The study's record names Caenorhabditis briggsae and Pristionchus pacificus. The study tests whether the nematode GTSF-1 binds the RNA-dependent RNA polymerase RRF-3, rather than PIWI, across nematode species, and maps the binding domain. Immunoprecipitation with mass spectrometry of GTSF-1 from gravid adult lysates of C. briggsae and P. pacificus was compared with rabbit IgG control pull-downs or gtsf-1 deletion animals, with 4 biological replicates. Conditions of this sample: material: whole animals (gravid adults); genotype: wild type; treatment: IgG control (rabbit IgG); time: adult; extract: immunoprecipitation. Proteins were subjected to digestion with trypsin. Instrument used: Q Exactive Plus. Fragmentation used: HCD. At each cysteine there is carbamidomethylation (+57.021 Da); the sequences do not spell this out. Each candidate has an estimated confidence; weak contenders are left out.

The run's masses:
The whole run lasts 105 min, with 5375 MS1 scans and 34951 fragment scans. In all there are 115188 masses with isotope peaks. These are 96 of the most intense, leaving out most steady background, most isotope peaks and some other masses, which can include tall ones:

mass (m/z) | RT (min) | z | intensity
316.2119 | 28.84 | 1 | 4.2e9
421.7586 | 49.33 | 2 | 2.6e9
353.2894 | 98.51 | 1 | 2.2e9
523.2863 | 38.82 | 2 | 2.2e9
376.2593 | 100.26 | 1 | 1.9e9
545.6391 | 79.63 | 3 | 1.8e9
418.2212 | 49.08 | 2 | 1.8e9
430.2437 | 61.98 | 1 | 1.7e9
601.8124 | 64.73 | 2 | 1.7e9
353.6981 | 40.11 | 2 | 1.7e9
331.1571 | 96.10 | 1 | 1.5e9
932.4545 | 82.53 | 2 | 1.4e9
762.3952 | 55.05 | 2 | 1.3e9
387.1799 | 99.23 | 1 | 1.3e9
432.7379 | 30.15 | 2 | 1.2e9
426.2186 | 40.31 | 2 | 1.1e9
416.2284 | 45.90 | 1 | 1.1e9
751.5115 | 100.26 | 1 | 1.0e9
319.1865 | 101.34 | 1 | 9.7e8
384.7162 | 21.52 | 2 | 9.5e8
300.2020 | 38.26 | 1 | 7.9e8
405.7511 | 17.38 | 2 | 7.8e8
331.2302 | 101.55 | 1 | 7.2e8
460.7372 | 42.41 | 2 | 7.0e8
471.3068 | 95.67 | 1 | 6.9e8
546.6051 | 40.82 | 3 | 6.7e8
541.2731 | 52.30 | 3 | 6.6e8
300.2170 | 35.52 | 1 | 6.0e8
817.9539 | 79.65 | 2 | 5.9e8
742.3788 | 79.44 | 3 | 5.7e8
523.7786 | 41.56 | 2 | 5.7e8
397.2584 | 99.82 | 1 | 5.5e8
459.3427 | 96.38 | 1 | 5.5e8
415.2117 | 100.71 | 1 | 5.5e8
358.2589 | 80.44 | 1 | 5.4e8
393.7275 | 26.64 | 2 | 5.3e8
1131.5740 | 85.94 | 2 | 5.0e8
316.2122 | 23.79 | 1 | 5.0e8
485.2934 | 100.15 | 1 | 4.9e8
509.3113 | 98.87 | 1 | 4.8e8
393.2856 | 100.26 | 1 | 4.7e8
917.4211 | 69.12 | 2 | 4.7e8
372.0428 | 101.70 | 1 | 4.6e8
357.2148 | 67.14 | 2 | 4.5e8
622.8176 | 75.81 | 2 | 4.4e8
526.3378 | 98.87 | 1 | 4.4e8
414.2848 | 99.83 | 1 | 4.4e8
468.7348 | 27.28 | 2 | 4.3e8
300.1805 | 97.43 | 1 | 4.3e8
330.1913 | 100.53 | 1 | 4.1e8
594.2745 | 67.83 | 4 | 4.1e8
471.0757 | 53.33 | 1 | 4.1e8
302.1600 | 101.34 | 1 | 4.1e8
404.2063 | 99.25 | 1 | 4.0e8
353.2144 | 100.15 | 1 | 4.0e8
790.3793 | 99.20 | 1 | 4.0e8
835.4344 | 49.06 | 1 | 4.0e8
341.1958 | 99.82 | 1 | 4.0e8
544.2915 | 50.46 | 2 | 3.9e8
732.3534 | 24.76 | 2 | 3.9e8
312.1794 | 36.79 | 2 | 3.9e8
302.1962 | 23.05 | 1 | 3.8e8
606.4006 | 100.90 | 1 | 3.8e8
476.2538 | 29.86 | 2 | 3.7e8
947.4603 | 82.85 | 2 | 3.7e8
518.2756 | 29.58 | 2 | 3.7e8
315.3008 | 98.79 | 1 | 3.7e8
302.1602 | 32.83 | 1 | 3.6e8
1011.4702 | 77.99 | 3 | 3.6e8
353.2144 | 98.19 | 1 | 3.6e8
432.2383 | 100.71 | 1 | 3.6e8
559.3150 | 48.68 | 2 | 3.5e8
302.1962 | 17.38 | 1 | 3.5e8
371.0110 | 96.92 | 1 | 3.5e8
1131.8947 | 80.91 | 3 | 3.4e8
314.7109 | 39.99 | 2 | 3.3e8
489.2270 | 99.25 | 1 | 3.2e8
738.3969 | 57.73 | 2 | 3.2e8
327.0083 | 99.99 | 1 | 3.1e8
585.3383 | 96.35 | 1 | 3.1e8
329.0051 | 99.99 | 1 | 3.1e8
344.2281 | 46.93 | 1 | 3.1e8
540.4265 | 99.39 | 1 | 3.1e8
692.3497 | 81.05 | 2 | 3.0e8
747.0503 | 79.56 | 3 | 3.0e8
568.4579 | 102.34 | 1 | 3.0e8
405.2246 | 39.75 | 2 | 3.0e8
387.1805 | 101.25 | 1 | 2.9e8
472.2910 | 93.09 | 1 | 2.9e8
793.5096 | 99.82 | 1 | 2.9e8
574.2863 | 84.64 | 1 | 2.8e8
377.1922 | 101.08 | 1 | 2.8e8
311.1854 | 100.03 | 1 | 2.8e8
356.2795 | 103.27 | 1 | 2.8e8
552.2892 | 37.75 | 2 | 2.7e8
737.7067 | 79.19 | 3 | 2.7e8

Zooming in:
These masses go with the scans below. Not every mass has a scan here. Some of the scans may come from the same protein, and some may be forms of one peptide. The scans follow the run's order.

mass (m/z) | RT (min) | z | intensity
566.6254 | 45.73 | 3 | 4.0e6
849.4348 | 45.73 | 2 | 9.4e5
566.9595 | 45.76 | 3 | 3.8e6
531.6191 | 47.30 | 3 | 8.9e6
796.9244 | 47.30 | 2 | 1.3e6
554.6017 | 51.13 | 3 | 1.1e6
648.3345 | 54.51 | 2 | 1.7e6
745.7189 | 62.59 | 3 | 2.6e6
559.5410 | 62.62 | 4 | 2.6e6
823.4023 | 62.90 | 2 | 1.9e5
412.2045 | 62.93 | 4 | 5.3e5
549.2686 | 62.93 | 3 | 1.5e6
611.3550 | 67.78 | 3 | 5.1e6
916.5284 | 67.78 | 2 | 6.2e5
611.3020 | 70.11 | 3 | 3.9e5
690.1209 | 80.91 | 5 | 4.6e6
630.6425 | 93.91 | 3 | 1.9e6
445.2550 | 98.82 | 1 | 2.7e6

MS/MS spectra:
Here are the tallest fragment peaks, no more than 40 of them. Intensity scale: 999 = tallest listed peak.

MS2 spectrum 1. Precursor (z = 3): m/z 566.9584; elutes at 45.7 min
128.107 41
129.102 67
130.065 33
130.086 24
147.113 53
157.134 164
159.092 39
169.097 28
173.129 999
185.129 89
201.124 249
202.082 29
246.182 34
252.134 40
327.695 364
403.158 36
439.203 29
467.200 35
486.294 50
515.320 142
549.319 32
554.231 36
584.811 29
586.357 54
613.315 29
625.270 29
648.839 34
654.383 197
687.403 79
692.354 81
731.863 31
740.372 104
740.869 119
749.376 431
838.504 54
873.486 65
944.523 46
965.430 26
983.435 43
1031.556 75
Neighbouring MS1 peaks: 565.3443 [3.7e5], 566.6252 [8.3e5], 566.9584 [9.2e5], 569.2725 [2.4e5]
Ion assignments: y1 +K = 147.113; y2 +V = 246.182; y5 +PAT = 515.320; y6 +A = 586.357; y7 +T = 687.403; y8 +W = 873.486; y9 +A = 944.523; y10 +S = 1031.556; y11²⁺ +H = 584.811; y12²⁺ +G = 613.315; y13²⁺ +A = 648.839; y14²⁺ +S = 692.354; y15²⁺ +N = 749.376; b2 +TV = 201.124; y1-H2O = 129.102; y1-NH3 = 130.086; y15-H2O²⁺ = 740.372; y15-NH3²⁺ = 740.869; a2 = 173.129; int AP = 169.097; int NS = 202.082; immonium W = 159.092
Peptide: TVNSAGHSAWTAPATVK at M+1 [99%]
Protein: Fibronectin type-III domain-containing protein (WBGene00107389, A0A8R1UDF7, Pristionchus pacificus)

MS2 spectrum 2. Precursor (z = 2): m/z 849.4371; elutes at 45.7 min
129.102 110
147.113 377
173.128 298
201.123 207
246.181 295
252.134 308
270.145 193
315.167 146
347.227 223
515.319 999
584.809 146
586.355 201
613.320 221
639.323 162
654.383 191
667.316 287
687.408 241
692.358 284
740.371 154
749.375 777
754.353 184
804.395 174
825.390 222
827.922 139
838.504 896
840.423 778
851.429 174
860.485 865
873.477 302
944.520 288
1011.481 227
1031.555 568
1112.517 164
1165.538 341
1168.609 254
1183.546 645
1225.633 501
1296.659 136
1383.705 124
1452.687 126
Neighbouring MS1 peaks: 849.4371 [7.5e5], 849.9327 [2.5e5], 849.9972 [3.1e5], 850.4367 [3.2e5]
Ion assignments: y1 +K = 147.113; y2 +V = 246.181; y3 +T = 347.227; y5 +PA = 515.319; y6 +A = 586.355; y7 +T = 687.408; y8 +W = 873.477; y9 +A = 944.520; y10 +S = 1031.555; y11 +H = 1168.609; y11²⁺ = 584.809; y12 +G = 1225.633; y12²⁺ = 613.320; y13 +A = 1296.659; y14 +S = 1383.705; y14²⁺ = 692.358; y15²⁺ +N = 749.375; b2 +TV = 201.123; b3 +N = 315.167; b7 = 667.316; b8 +S = 754.353; b9 +A = 825.390; b11 +WT = 1112.517; b12 +A = 1183.546; b15 +PAT = 1452.687; y1-H2O = 129.102; y15-H2O²⁺ = 740.371; b12-H2O = 1165.538; a2 = 173.128; a7 = 639.323; prec-H2O²⁺ = 840.423; int TAP-H2O = 252.134; int TAP = 270.145
Peptide: TVNSAGHSAWTAPATVK [99%]
Protein: Fibronectin type-III domain-containing protein (WBGene00107389, A0A8R1UDF7, Pristionchus pacificus)

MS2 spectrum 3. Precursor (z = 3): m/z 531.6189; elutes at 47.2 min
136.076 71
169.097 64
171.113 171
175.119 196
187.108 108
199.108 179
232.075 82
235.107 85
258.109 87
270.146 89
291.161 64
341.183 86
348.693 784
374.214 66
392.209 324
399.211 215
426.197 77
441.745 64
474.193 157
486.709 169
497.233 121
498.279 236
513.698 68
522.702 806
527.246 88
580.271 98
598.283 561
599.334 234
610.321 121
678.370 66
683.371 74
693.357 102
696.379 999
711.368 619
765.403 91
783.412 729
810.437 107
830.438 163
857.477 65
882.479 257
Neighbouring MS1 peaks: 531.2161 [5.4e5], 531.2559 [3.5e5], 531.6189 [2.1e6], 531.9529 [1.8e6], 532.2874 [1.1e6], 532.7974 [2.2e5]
Ion assignments: y1 +R = 175.119; y3 +SH = 399.211; y4 +V = 498.279; y6 +PT = 696.379; y6²⁺ = 348.693; y7 +S = 783.412; y7²⁺ = 392.209; y8 +V = 882.479; y8²⁺ = 441.745; b2 +TP = 199.108; b3 +A = 270.146; b4 +A = 341.183; b6 +GE = 527.246; b7 +A = 598.283; b8 +I = 711.368; b9 +V = 810.437; y5-H2O²⁺ = 291.161; y6-H2O = 678.370; y7-H2O = 765.403; b7-H2O = 580.271; b8-H2O = 693.357; a2 = 171.113; a8 = 683.371; int PA = 169.097; int VS = 187.108; int AGE = 258.109; int PAAGE = 426.197; int PAAGEA = 497.233
Peptide: TPAAGEAIVSPTVSHR [98%]
Protein: Fibronectin type-III domain-containing protein (WBGene00107389, A0A8R1UDF7, Pristionchus pacificus)

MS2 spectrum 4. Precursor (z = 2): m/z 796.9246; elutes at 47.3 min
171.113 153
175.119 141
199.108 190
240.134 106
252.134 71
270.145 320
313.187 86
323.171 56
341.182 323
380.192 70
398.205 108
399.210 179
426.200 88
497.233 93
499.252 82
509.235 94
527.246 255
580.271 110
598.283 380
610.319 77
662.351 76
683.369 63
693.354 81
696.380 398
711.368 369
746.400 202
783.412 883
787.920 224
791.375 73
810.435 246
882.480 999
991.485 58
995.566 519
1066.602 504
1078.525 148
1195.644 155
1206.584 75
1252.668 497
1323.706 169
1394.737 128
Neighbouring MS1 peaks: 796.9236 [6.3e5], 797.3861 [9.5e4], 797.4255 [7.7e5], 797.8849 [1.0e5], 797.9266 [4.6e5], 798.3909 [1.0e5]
The same neutral mass as scan 3, at another charge and at about the same time. Recurring here: that scan's b7, b8, b9, y1, y3, y6, y7 and y8.
Ion assignments: y1 +R = 175.119; y3 +SH = 399.210; y6 +PTV = 696.380; y7 +S = 783.412; y8 +V = 882.480; y9 +I = 995.566; y10 +A = 1066.602; y11 +E = 1195.644; y12 +G = 1252.668; y13 +A = 1323.706; y13²⁺ = 662.351; y14 +A = 1394.737; y15²⁺ +P = 746.400; b2 +TP = 199.108; b3 +A = 270.145; b4 +A = 341.182; b5 +G = 398.205; b6 +E = 527.246; b7 +A = 598.283; b8 +I = 711.368; b9 +V = 810.435; b3-H2O = 252.134; b4-H2O = 323.171; b5-H2O = 380.192; b6-H2O = 509.235; b7-H2O = 580.271; b8-H2O = 693.354; a2 = 171.113; a4 = 313.187; a6 = 499.252; a8 = 683.369; prec-H2O²⁺ = 787.920; int PAA = 240.134; int PAAGE = 426.200; int PAAGEA = 497.233
Peptide: TPAAGEAIVSPTVSHR [99%]
Protein: Fibronectin type-III domain-containing protein (WBGene00107389, A0A8R1UDF7, Pristionchus pacificus)

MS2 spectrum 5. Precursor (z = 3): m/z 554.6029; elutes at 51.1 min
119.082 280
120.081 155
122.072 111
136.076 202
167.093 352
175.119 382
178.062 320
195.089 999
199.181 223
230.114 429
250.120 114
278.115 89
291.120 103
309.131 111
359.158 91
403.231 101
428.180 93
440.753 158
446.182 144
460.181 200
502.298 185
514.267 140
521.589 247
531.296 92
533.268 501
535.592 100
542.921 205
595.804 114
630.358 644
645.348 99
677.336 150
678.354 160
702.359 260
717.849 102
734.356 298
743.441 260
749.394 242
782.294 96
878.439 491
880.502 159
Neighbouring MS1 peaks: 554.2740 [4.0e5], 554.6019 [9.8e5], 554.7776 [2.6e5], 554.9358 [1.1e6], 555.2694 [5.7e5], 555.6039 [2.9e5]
Ion assignments: y1 +R = 175.119; y3 +LD = 403.231; y4 +V = 502.298; y5 +Q = 630.358; y6 +I = 743.441; y7 +H = 880.502; y7²⁺ = 440.753; y8²⁺ +M(ox) = 514.267; y9²⁺ +Y = 595.804; y10²⁺ +Y = 677.336; y11²⁺ +N = 734.356; y12³⁺ +H = 535.592; b2 +GH = 195.089; b3 +N = 309.131; b6 +YYM(ox) = 782.294; b7²⁺ +H = 460.181; y11-CH4SO²⁺ = 702.359; b3-H2O = 291.120; a2 = 167.093; prec-CH4SO³⁺ = 533.268; int NY-CO = 250.120; int NY = 278.115; immonium Y = 136.076
Peptide: GHNYYM(ox)HIQVLDR [99%]
Protein: Fibronectin type-III domain-containing protein (WBGene00107389, A0A8R1UDF7, Pristionchus pacificus)

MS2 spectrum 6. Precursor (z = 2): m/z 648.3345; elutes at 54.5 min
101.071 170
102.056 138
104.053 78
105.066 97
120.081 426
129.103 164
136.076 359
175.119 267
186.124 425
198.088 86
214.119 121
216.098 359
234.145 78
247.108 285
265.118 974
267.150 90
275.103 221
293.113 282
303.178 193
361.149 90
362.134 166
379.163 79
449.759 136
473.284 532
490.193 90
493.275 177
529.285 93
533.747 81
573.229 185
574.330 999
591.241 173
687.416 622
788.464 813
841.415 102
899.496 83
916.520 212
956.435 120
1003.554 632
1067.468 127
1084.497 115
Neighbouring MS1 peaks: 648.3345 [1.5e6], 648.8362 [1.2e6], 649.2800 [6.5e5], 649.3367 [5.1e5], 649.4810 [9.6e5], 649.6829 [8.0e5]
Ion assignments: y1 +R = 175.119; y2 +Q = 303.178; y4 +GL = 473.284; y5 +T = 574.330; y6 +L = 687.416; y7 +T = 788.464; y8 +Q = 916.520; y9 +S = 1003.554; b2 +EY = 293.113; y8-NH3 = 899.496; y8-H2O²⁺ = 449.759; y9-H2O²⁺ = 493.275; b2-H2O = 275.103; b3-H2O = 362.134; b4-H2O = 490.193; b5-H2O = 591.241; a1 = 102.056; a2 = 265.118; int SQ-H2O = 198.088; int SQ = 216.098; int YSQ-H2O = 361.149; int YSQ = 379.163; immonium Q = 101.071; immonium Y = 136.076
Peptide: EYSQTLTGLQR [99%]
Protein: Fibronectin type-III domain-containing protein (WBGene00107389, A0A8R1UDF7, Pristionchus pacificus)

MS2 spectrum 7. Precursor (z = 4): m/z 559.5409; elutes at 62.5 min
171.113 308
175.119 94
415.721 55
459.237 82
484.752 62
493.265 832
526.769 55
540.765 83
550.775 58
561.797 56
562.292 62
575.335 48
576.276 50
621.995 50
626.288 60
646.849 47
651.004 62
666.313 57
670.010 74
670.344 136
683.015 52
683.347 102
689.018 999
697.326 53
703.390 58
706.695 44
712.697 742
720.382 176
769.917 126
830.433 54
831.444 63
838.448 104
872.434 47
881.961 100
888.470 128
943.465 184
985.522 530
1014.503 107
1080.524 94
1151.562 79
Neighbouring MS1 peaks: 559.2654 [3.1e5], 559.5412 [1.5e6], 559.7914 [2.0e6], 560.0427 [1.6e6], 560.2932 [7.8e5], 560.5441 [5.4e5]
Ion assignments: y1 +R = 175.119; y4 +WTI = 575.335; y5 +Q = 703.390; y6 +Q = 831.444; y7 +G = 888.470; y8 +P = 985.522; y8²⁺ = 493.265; y9²⁺ +H = 561.797; y11²⁺ +VA = 646.849; y12²⁺ +F = 720.382; y13²⁺ +V = 769.917; y14²⁺ +H = 838.448; y15²⁺ +S = 881.961; y16³⁺ +T = 621.995; y17³⁺ +S = 651.004; y18³⁺ +G = 670.010; y19³⁺ +G = 689.018; y20³⁺ +A = 712.697; b2 +VA = 171.113; b8 = 697.326; b10 +VF = 943.465; y8-NH3²⁺ = 484.752; y18³⁺+i = 670.344
Peptide: VAGGSTSHVFVAHPGQQWTIR [99%]
Protein: Fibronectin type-III domain-containing protein (WBGene00107389, A0A8R1UDF7, Pristionchus pacificus)

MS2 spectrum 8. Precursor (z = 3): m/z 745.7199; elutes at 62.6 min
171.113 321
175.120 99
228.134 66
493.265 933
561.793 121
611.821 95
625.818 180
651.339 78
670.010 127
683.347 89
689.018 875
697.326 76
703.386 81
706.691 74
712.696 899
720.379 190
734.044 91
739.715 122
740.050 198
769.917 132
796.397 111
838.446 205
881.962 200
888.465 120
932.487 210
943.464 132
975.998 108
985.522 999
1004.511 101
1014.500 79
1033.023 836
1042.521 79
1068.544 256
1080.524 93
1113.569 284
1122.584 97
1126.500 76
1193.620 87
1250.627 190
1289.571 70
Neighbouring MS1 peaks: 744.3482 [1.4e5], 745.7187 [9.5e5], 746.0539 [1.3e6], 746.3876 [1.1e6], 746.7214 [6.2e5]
The same neutral mass as scan 7, at another charge and at about the same time. Recurring here: scan 7's y9²⁺, y12²⁺, y13²⁺, y14²⁺, y15²⁺, y18³⁺, y19³⁺ and y20³⁺.
Ion assignments: y1 +R = 175.120; y5 = 703.386; y7 +GQ = 888.465; y8 +P = 985.522; y8²⁺ = 493.265; y9 +H = 1122.584; y9²⁺ = 561.793; y10 +A = 1193.620; y12²⁺ +FV = 720.379; y13²⁺ +V = 769.917; y14²⁺ +H = 838.446; y15²⁺ +S = 881.962; y16²⁺ +T = 932.487; y17²⁺ +S = 975.998; y18²⁺ +G = 1004.511; y18³⁺ = 670.010; y19²⁺ +G = 1033.023; y19³⁺ = 689.018; y20²⁺ +A = 1068.544; y20³⁺ = 712.696; b2 +VA = 171.113; b3 +G = 228.134; b8 = 697.326; b9 +V = 796.397; b10 +F = 943.464; b11 +V = 1042.521; b12 +A = 1113.569; b13 +H = 1250.627; b13²⁺ = 625.818; prec-H2O³⁺ = 739.715; prec-NH3³⁺ = 740.050
Peptide: VAGGSTSHVFVAHPGQQWTIR [99%]
Protein: Fibronectin type-III domain-containing protein (WBGene00107389, A0A8R1UDF7, Pristionchus pacificus)

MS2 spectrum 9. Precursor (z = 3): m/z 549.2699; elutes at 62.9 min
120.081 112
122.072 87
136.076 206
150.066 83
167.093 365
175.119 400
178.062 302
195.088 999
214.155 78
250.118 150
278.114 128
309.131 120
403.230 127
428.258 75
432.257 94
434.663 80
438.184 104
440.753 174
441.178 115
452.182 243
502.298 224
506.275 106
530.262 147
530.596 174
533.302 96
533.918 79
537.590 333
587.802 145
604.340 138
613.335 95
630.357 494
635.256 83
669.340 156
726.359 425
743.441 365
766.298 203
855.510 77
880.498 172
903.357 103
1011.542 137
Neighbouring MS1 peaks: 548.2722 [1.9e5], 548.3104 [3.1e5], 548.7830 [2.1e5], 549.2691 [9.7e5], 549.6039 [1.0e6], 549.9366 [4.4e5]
Against scan 5, the neutral mass is about 16.00 Da lighter. The peaks in common include scan 5's b3, y1, y3, y4, y5, y6, y7 and y7²⁺. Moved by the same mass, divided by the ion's charge: scan 5's b6 to 766.298, b7²⁺ to 452.182, y8²⁺ to 506.275, y9²⁺ to 587.802, y10²⁺ to 669.340.
Ion assignments: y1 +R = 175.119; y3 +LD = 403.230; y4 +V = 502.298; y5 +Q = 630.357; y6 +I = 743.441; y7 +H = 880.498; y7²⁺ = 440.753; y8 +M = 1011.542; y8²⁺ = 506.275; y9²⁺ +Y = 587.802; y10²⁺ +Y = 669.340; y11²⁺ +N = 726.359; y12³⁺ +H = 530.262; b2 +GH = 195.088; b3 +N = 309.131; b5 +YY = 635.256; b6 +M = 766.298; b7 +H = 903.357; b7²⁺ = 452.182; y5-NH3 = 613.335; a2 = 167.093; int NY-CO = 250.118; int NY = 278.114; int NYY = 441.178; immonium Y = 136.076; y12³⁺+i = 530.596
Peptide: GHNYYMHIQVLDR [99%]
Protein: Fibronectin type-III domain-containing protein (WBGene00107389, A0A8R1UDF7, Pristionchus pacificus)

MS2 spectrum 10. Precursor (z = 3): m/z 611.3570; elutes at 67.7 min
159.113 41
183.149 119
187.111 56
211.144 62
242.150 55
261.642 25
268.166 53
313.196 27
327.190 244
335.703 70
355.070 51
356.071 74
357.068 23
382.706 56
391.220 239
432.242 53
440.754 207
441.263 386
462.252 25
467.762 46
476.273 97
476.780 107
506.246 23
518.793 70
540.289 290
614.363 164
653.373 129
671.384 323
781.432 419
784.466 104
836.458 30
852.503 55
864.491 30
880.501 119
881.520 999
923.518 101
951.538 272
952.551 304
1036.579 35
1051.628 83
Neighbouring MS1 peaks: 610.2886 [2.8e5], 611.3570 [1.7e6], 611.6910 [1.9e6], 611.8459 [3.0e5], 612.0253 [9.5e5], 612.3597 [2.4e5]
Ion assignments: y5 = 614.363; y6 +G = 671.384; y7 +L = 784.466; y8 +P = 881.520; y8²⁺ = 441.263; y9 +A = 952.551; y9²⁺ = 476.780; y10 +V = 1051.628; b5 = 540.289; b6 +L = 653.373; b6²⁺ = 327.190; b7 +Q = 781.432; b7²⁺ = 391.220; b8 +V = 880.501; b8²⁺ = 440.754; b9 +A = 951.538; b9²⁺ = 476.273; y8-NH3 = 864.491; b5-H2O²⁺ = 261.642; b7-NH3²⁺ = 382.706; b8-NH3²⁺ = 432.242; b9-NH3²⁺ = 467.762; a8 = 852.503; int PL-CO = 183.149; int PL = 211.144; int LQ = 242.150; int VAP = 268.166
Peptide: RAPTNLQVAPLGPTQIR [99%]
Protein: Fibronectin type-III domain-containing protein (WBGene00107389, A0A8R1UDF7, Pristionchus pacificus)

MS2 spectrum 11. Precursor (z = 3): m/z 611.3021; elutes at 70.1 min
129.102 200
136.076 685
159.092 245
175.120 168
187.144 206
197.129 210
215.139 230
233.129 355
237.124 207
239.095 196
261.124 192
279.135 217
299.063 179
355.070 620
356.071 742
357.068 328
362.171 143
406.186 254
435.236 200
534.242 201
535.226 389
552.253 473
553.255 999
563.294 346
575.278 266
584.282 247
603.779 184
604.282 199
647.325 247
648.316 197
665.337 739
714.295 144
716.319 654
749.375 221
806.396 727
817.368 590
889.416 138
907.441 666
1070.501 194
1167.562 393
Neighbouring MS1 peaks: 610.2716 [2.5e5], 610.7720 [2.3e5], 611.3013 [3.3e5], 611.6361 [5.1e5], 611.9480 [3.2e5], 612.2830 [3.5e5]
Ion assignments: y2 +PY = 279.135; y3 +R = 435.236; y4 +Q = 563.294; y5 +W = 749.375; y6 +G = 806.396; y7 +T = 907.441; y8 +Y = 1070.501; y9 +P = 1167.562; y9²⁺ = 584.282; b5 = 552.253; b6 +L = 665.337; y2-H2O = 261.124; y9-H2O²⁺ = 575.278; b5-H2O = 534.242; b5-NH3 = 535.226; b6-H2O = 647.325; b6-NH3 = 648.316; int PYT = 362.171; immonium Y = 136.076; immonium W = 159.092
Peptide: QHTNALPYTGWQRPY [99%]
Protein: Fibronectin type-III domain-containing protein (WBGene00107389, A0A8R1UDF7, Pristionchus pacificus)

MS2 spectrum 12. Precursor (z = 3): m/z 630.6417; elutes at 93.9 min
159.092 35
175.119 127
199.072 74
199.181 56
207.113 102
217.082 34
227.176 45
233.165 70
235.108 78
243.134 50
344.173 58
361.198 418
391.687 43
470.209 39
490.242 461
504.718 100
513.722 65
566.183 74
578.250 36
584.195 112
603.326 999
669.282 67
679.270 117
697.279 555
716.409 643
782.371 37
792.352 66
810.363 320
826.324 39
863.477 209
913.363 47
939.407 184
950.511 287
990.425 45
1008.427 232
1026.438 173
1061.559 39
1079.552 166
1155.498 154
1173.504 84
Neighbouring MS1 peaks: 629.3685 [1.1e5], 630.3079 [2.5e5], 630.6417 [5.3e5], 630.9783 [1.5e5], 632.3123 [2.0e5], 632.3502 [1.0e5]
Ion assignments: y1 +R = 175.119; y2 +W = 361.198; y3 +E = 490.242; y4 +L = 603.326; y5 +I = 716.409; y6 +F = 863.477; y7 +S = 950.511; y8 +E = 1079.552; b2 +ES = 217.082; b5 +HDD = 584.195; b6 +L = 697.279; b7 +I = 810.363; b8 +E = 939.407; b8²⁺ = 470.209; b9 +S = 1026.438; b9²⁺ = 513.722; b10 +F = 1173.504; y2-NH3 = 344.173; b2-H2O = 199.072; b5-H2O = 566.183; b6-H2O = 679.270; b7-H2O = 792.352; b9-H2O = 1008.427; b9-H2O²⁺ = 504.718; b10-H2O = 1155.498; b10-H2O²⁺ = 578.250; a6 = 669.282; a7 = 782.371; int LI-CO = 199.181; int SF-CO = 207.113; int LI = 227.176; int SF = 235.108; int IE = 243.134; immonium W = 159.092
Peptide: ESHDDLIESFILEWR at M+1 [99%]
Protein: Fibronectin type-III domain-containing protein (WBGene00107389, A0A8R1UDF7, Pristionchus pacificus)

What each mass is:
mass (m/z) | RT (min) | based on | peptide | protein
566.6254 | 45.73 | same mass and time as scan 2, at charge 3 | TVNSAGHSAWTAPATVK | Fibronectin type-III domain-containing protein (A0A8R1UDF7)
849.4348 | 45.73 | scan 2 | TVNSAGHSAWTAPATVK | Fibronectin type-III domain-containing protein (A0A8R1UDF7)
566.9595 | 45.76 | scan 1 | TVNSAGHSAWTAPATVK at M+1 | Fibronectin type-III domain-containing protein (A0A8R1UDF7)
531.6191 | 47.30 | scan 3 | TPAAGEAIVSPTVSHR | Fibronectin type-III domain-containing protein (A0A8R1UDF7)
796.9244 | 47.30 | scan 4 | TPAAGEAIVSPTVSHR | Fibronectin type-III domain-containing protein (A0A8R1UDF7)
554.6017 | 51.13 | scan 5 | GHNYYM(ox)HIQVLDR | Fibronectin type-III domain-containing protein (A0A8R1UDF7)
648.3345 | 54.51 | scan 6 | EYSQTLTGLQR | Fibronectin type-III domain-containing protein (A0A8R1UDF7)
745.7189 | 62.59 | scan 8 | VAGGSTSHVFVAHPGQQWTIR | Fibronectin type-III domain-containing protein (A0A8R1UDF7)
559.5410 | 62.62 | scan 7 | VAGGSTSHVFVAHPGQQWTIR | Fibronectin type-III domain-containing protein (A0A8R1UDF7)
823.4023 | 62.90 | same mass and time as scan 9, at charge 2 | GHNYYMHIQVLDR | Fibronectin type-III domain-containing protein (A0A8R1UDF7)
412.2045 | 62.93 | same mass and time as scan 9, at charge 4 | GHNYYMHIQVLDR | Fibronectin type-III domain-containing protein (A0A8R1UDF7)
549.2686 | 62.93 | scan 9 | GHNYYMHIQVLDR | Fibronectin type-III domain-containing protein (A0A8R1UDF7)
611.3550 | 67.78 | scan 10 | RAPTNLQVAPLGPTQIR | Fibronectin type-III domain-containing protein (A0A8R1UDF7)
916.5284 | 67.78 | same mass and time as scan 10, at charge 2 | RAPTNLQVAPLGPTQIR | Fibronectin type-III domain-containing protein (A0A8R1UDF7)
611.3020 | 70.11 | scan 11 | QHTNALPYTGWQRPY | Fibronectin type-III domain-containing protein (A0A8R1UDF7)
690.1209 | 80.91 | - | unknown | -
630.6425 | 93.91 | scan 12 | ESHDDLIESFILEWR at M+1 | Fibronectin type-III domain-containing protein (A0A8R1UDF7)
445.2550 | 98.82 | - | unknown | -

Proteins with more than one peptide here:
- Scans 1, 2, 3, 4, 5, 6, 7, 8, 9, 10, 11 and 12: 8 peptides of Fibronectin type-III domain-containing protein (WBGene00107389, A0A8R1UDF7, Pristionchus pacificus). These scans cover residues 825-848, 921-941, 944-976, 988-1002, 1011-1025 and 1071-1087 of its 4352 residues.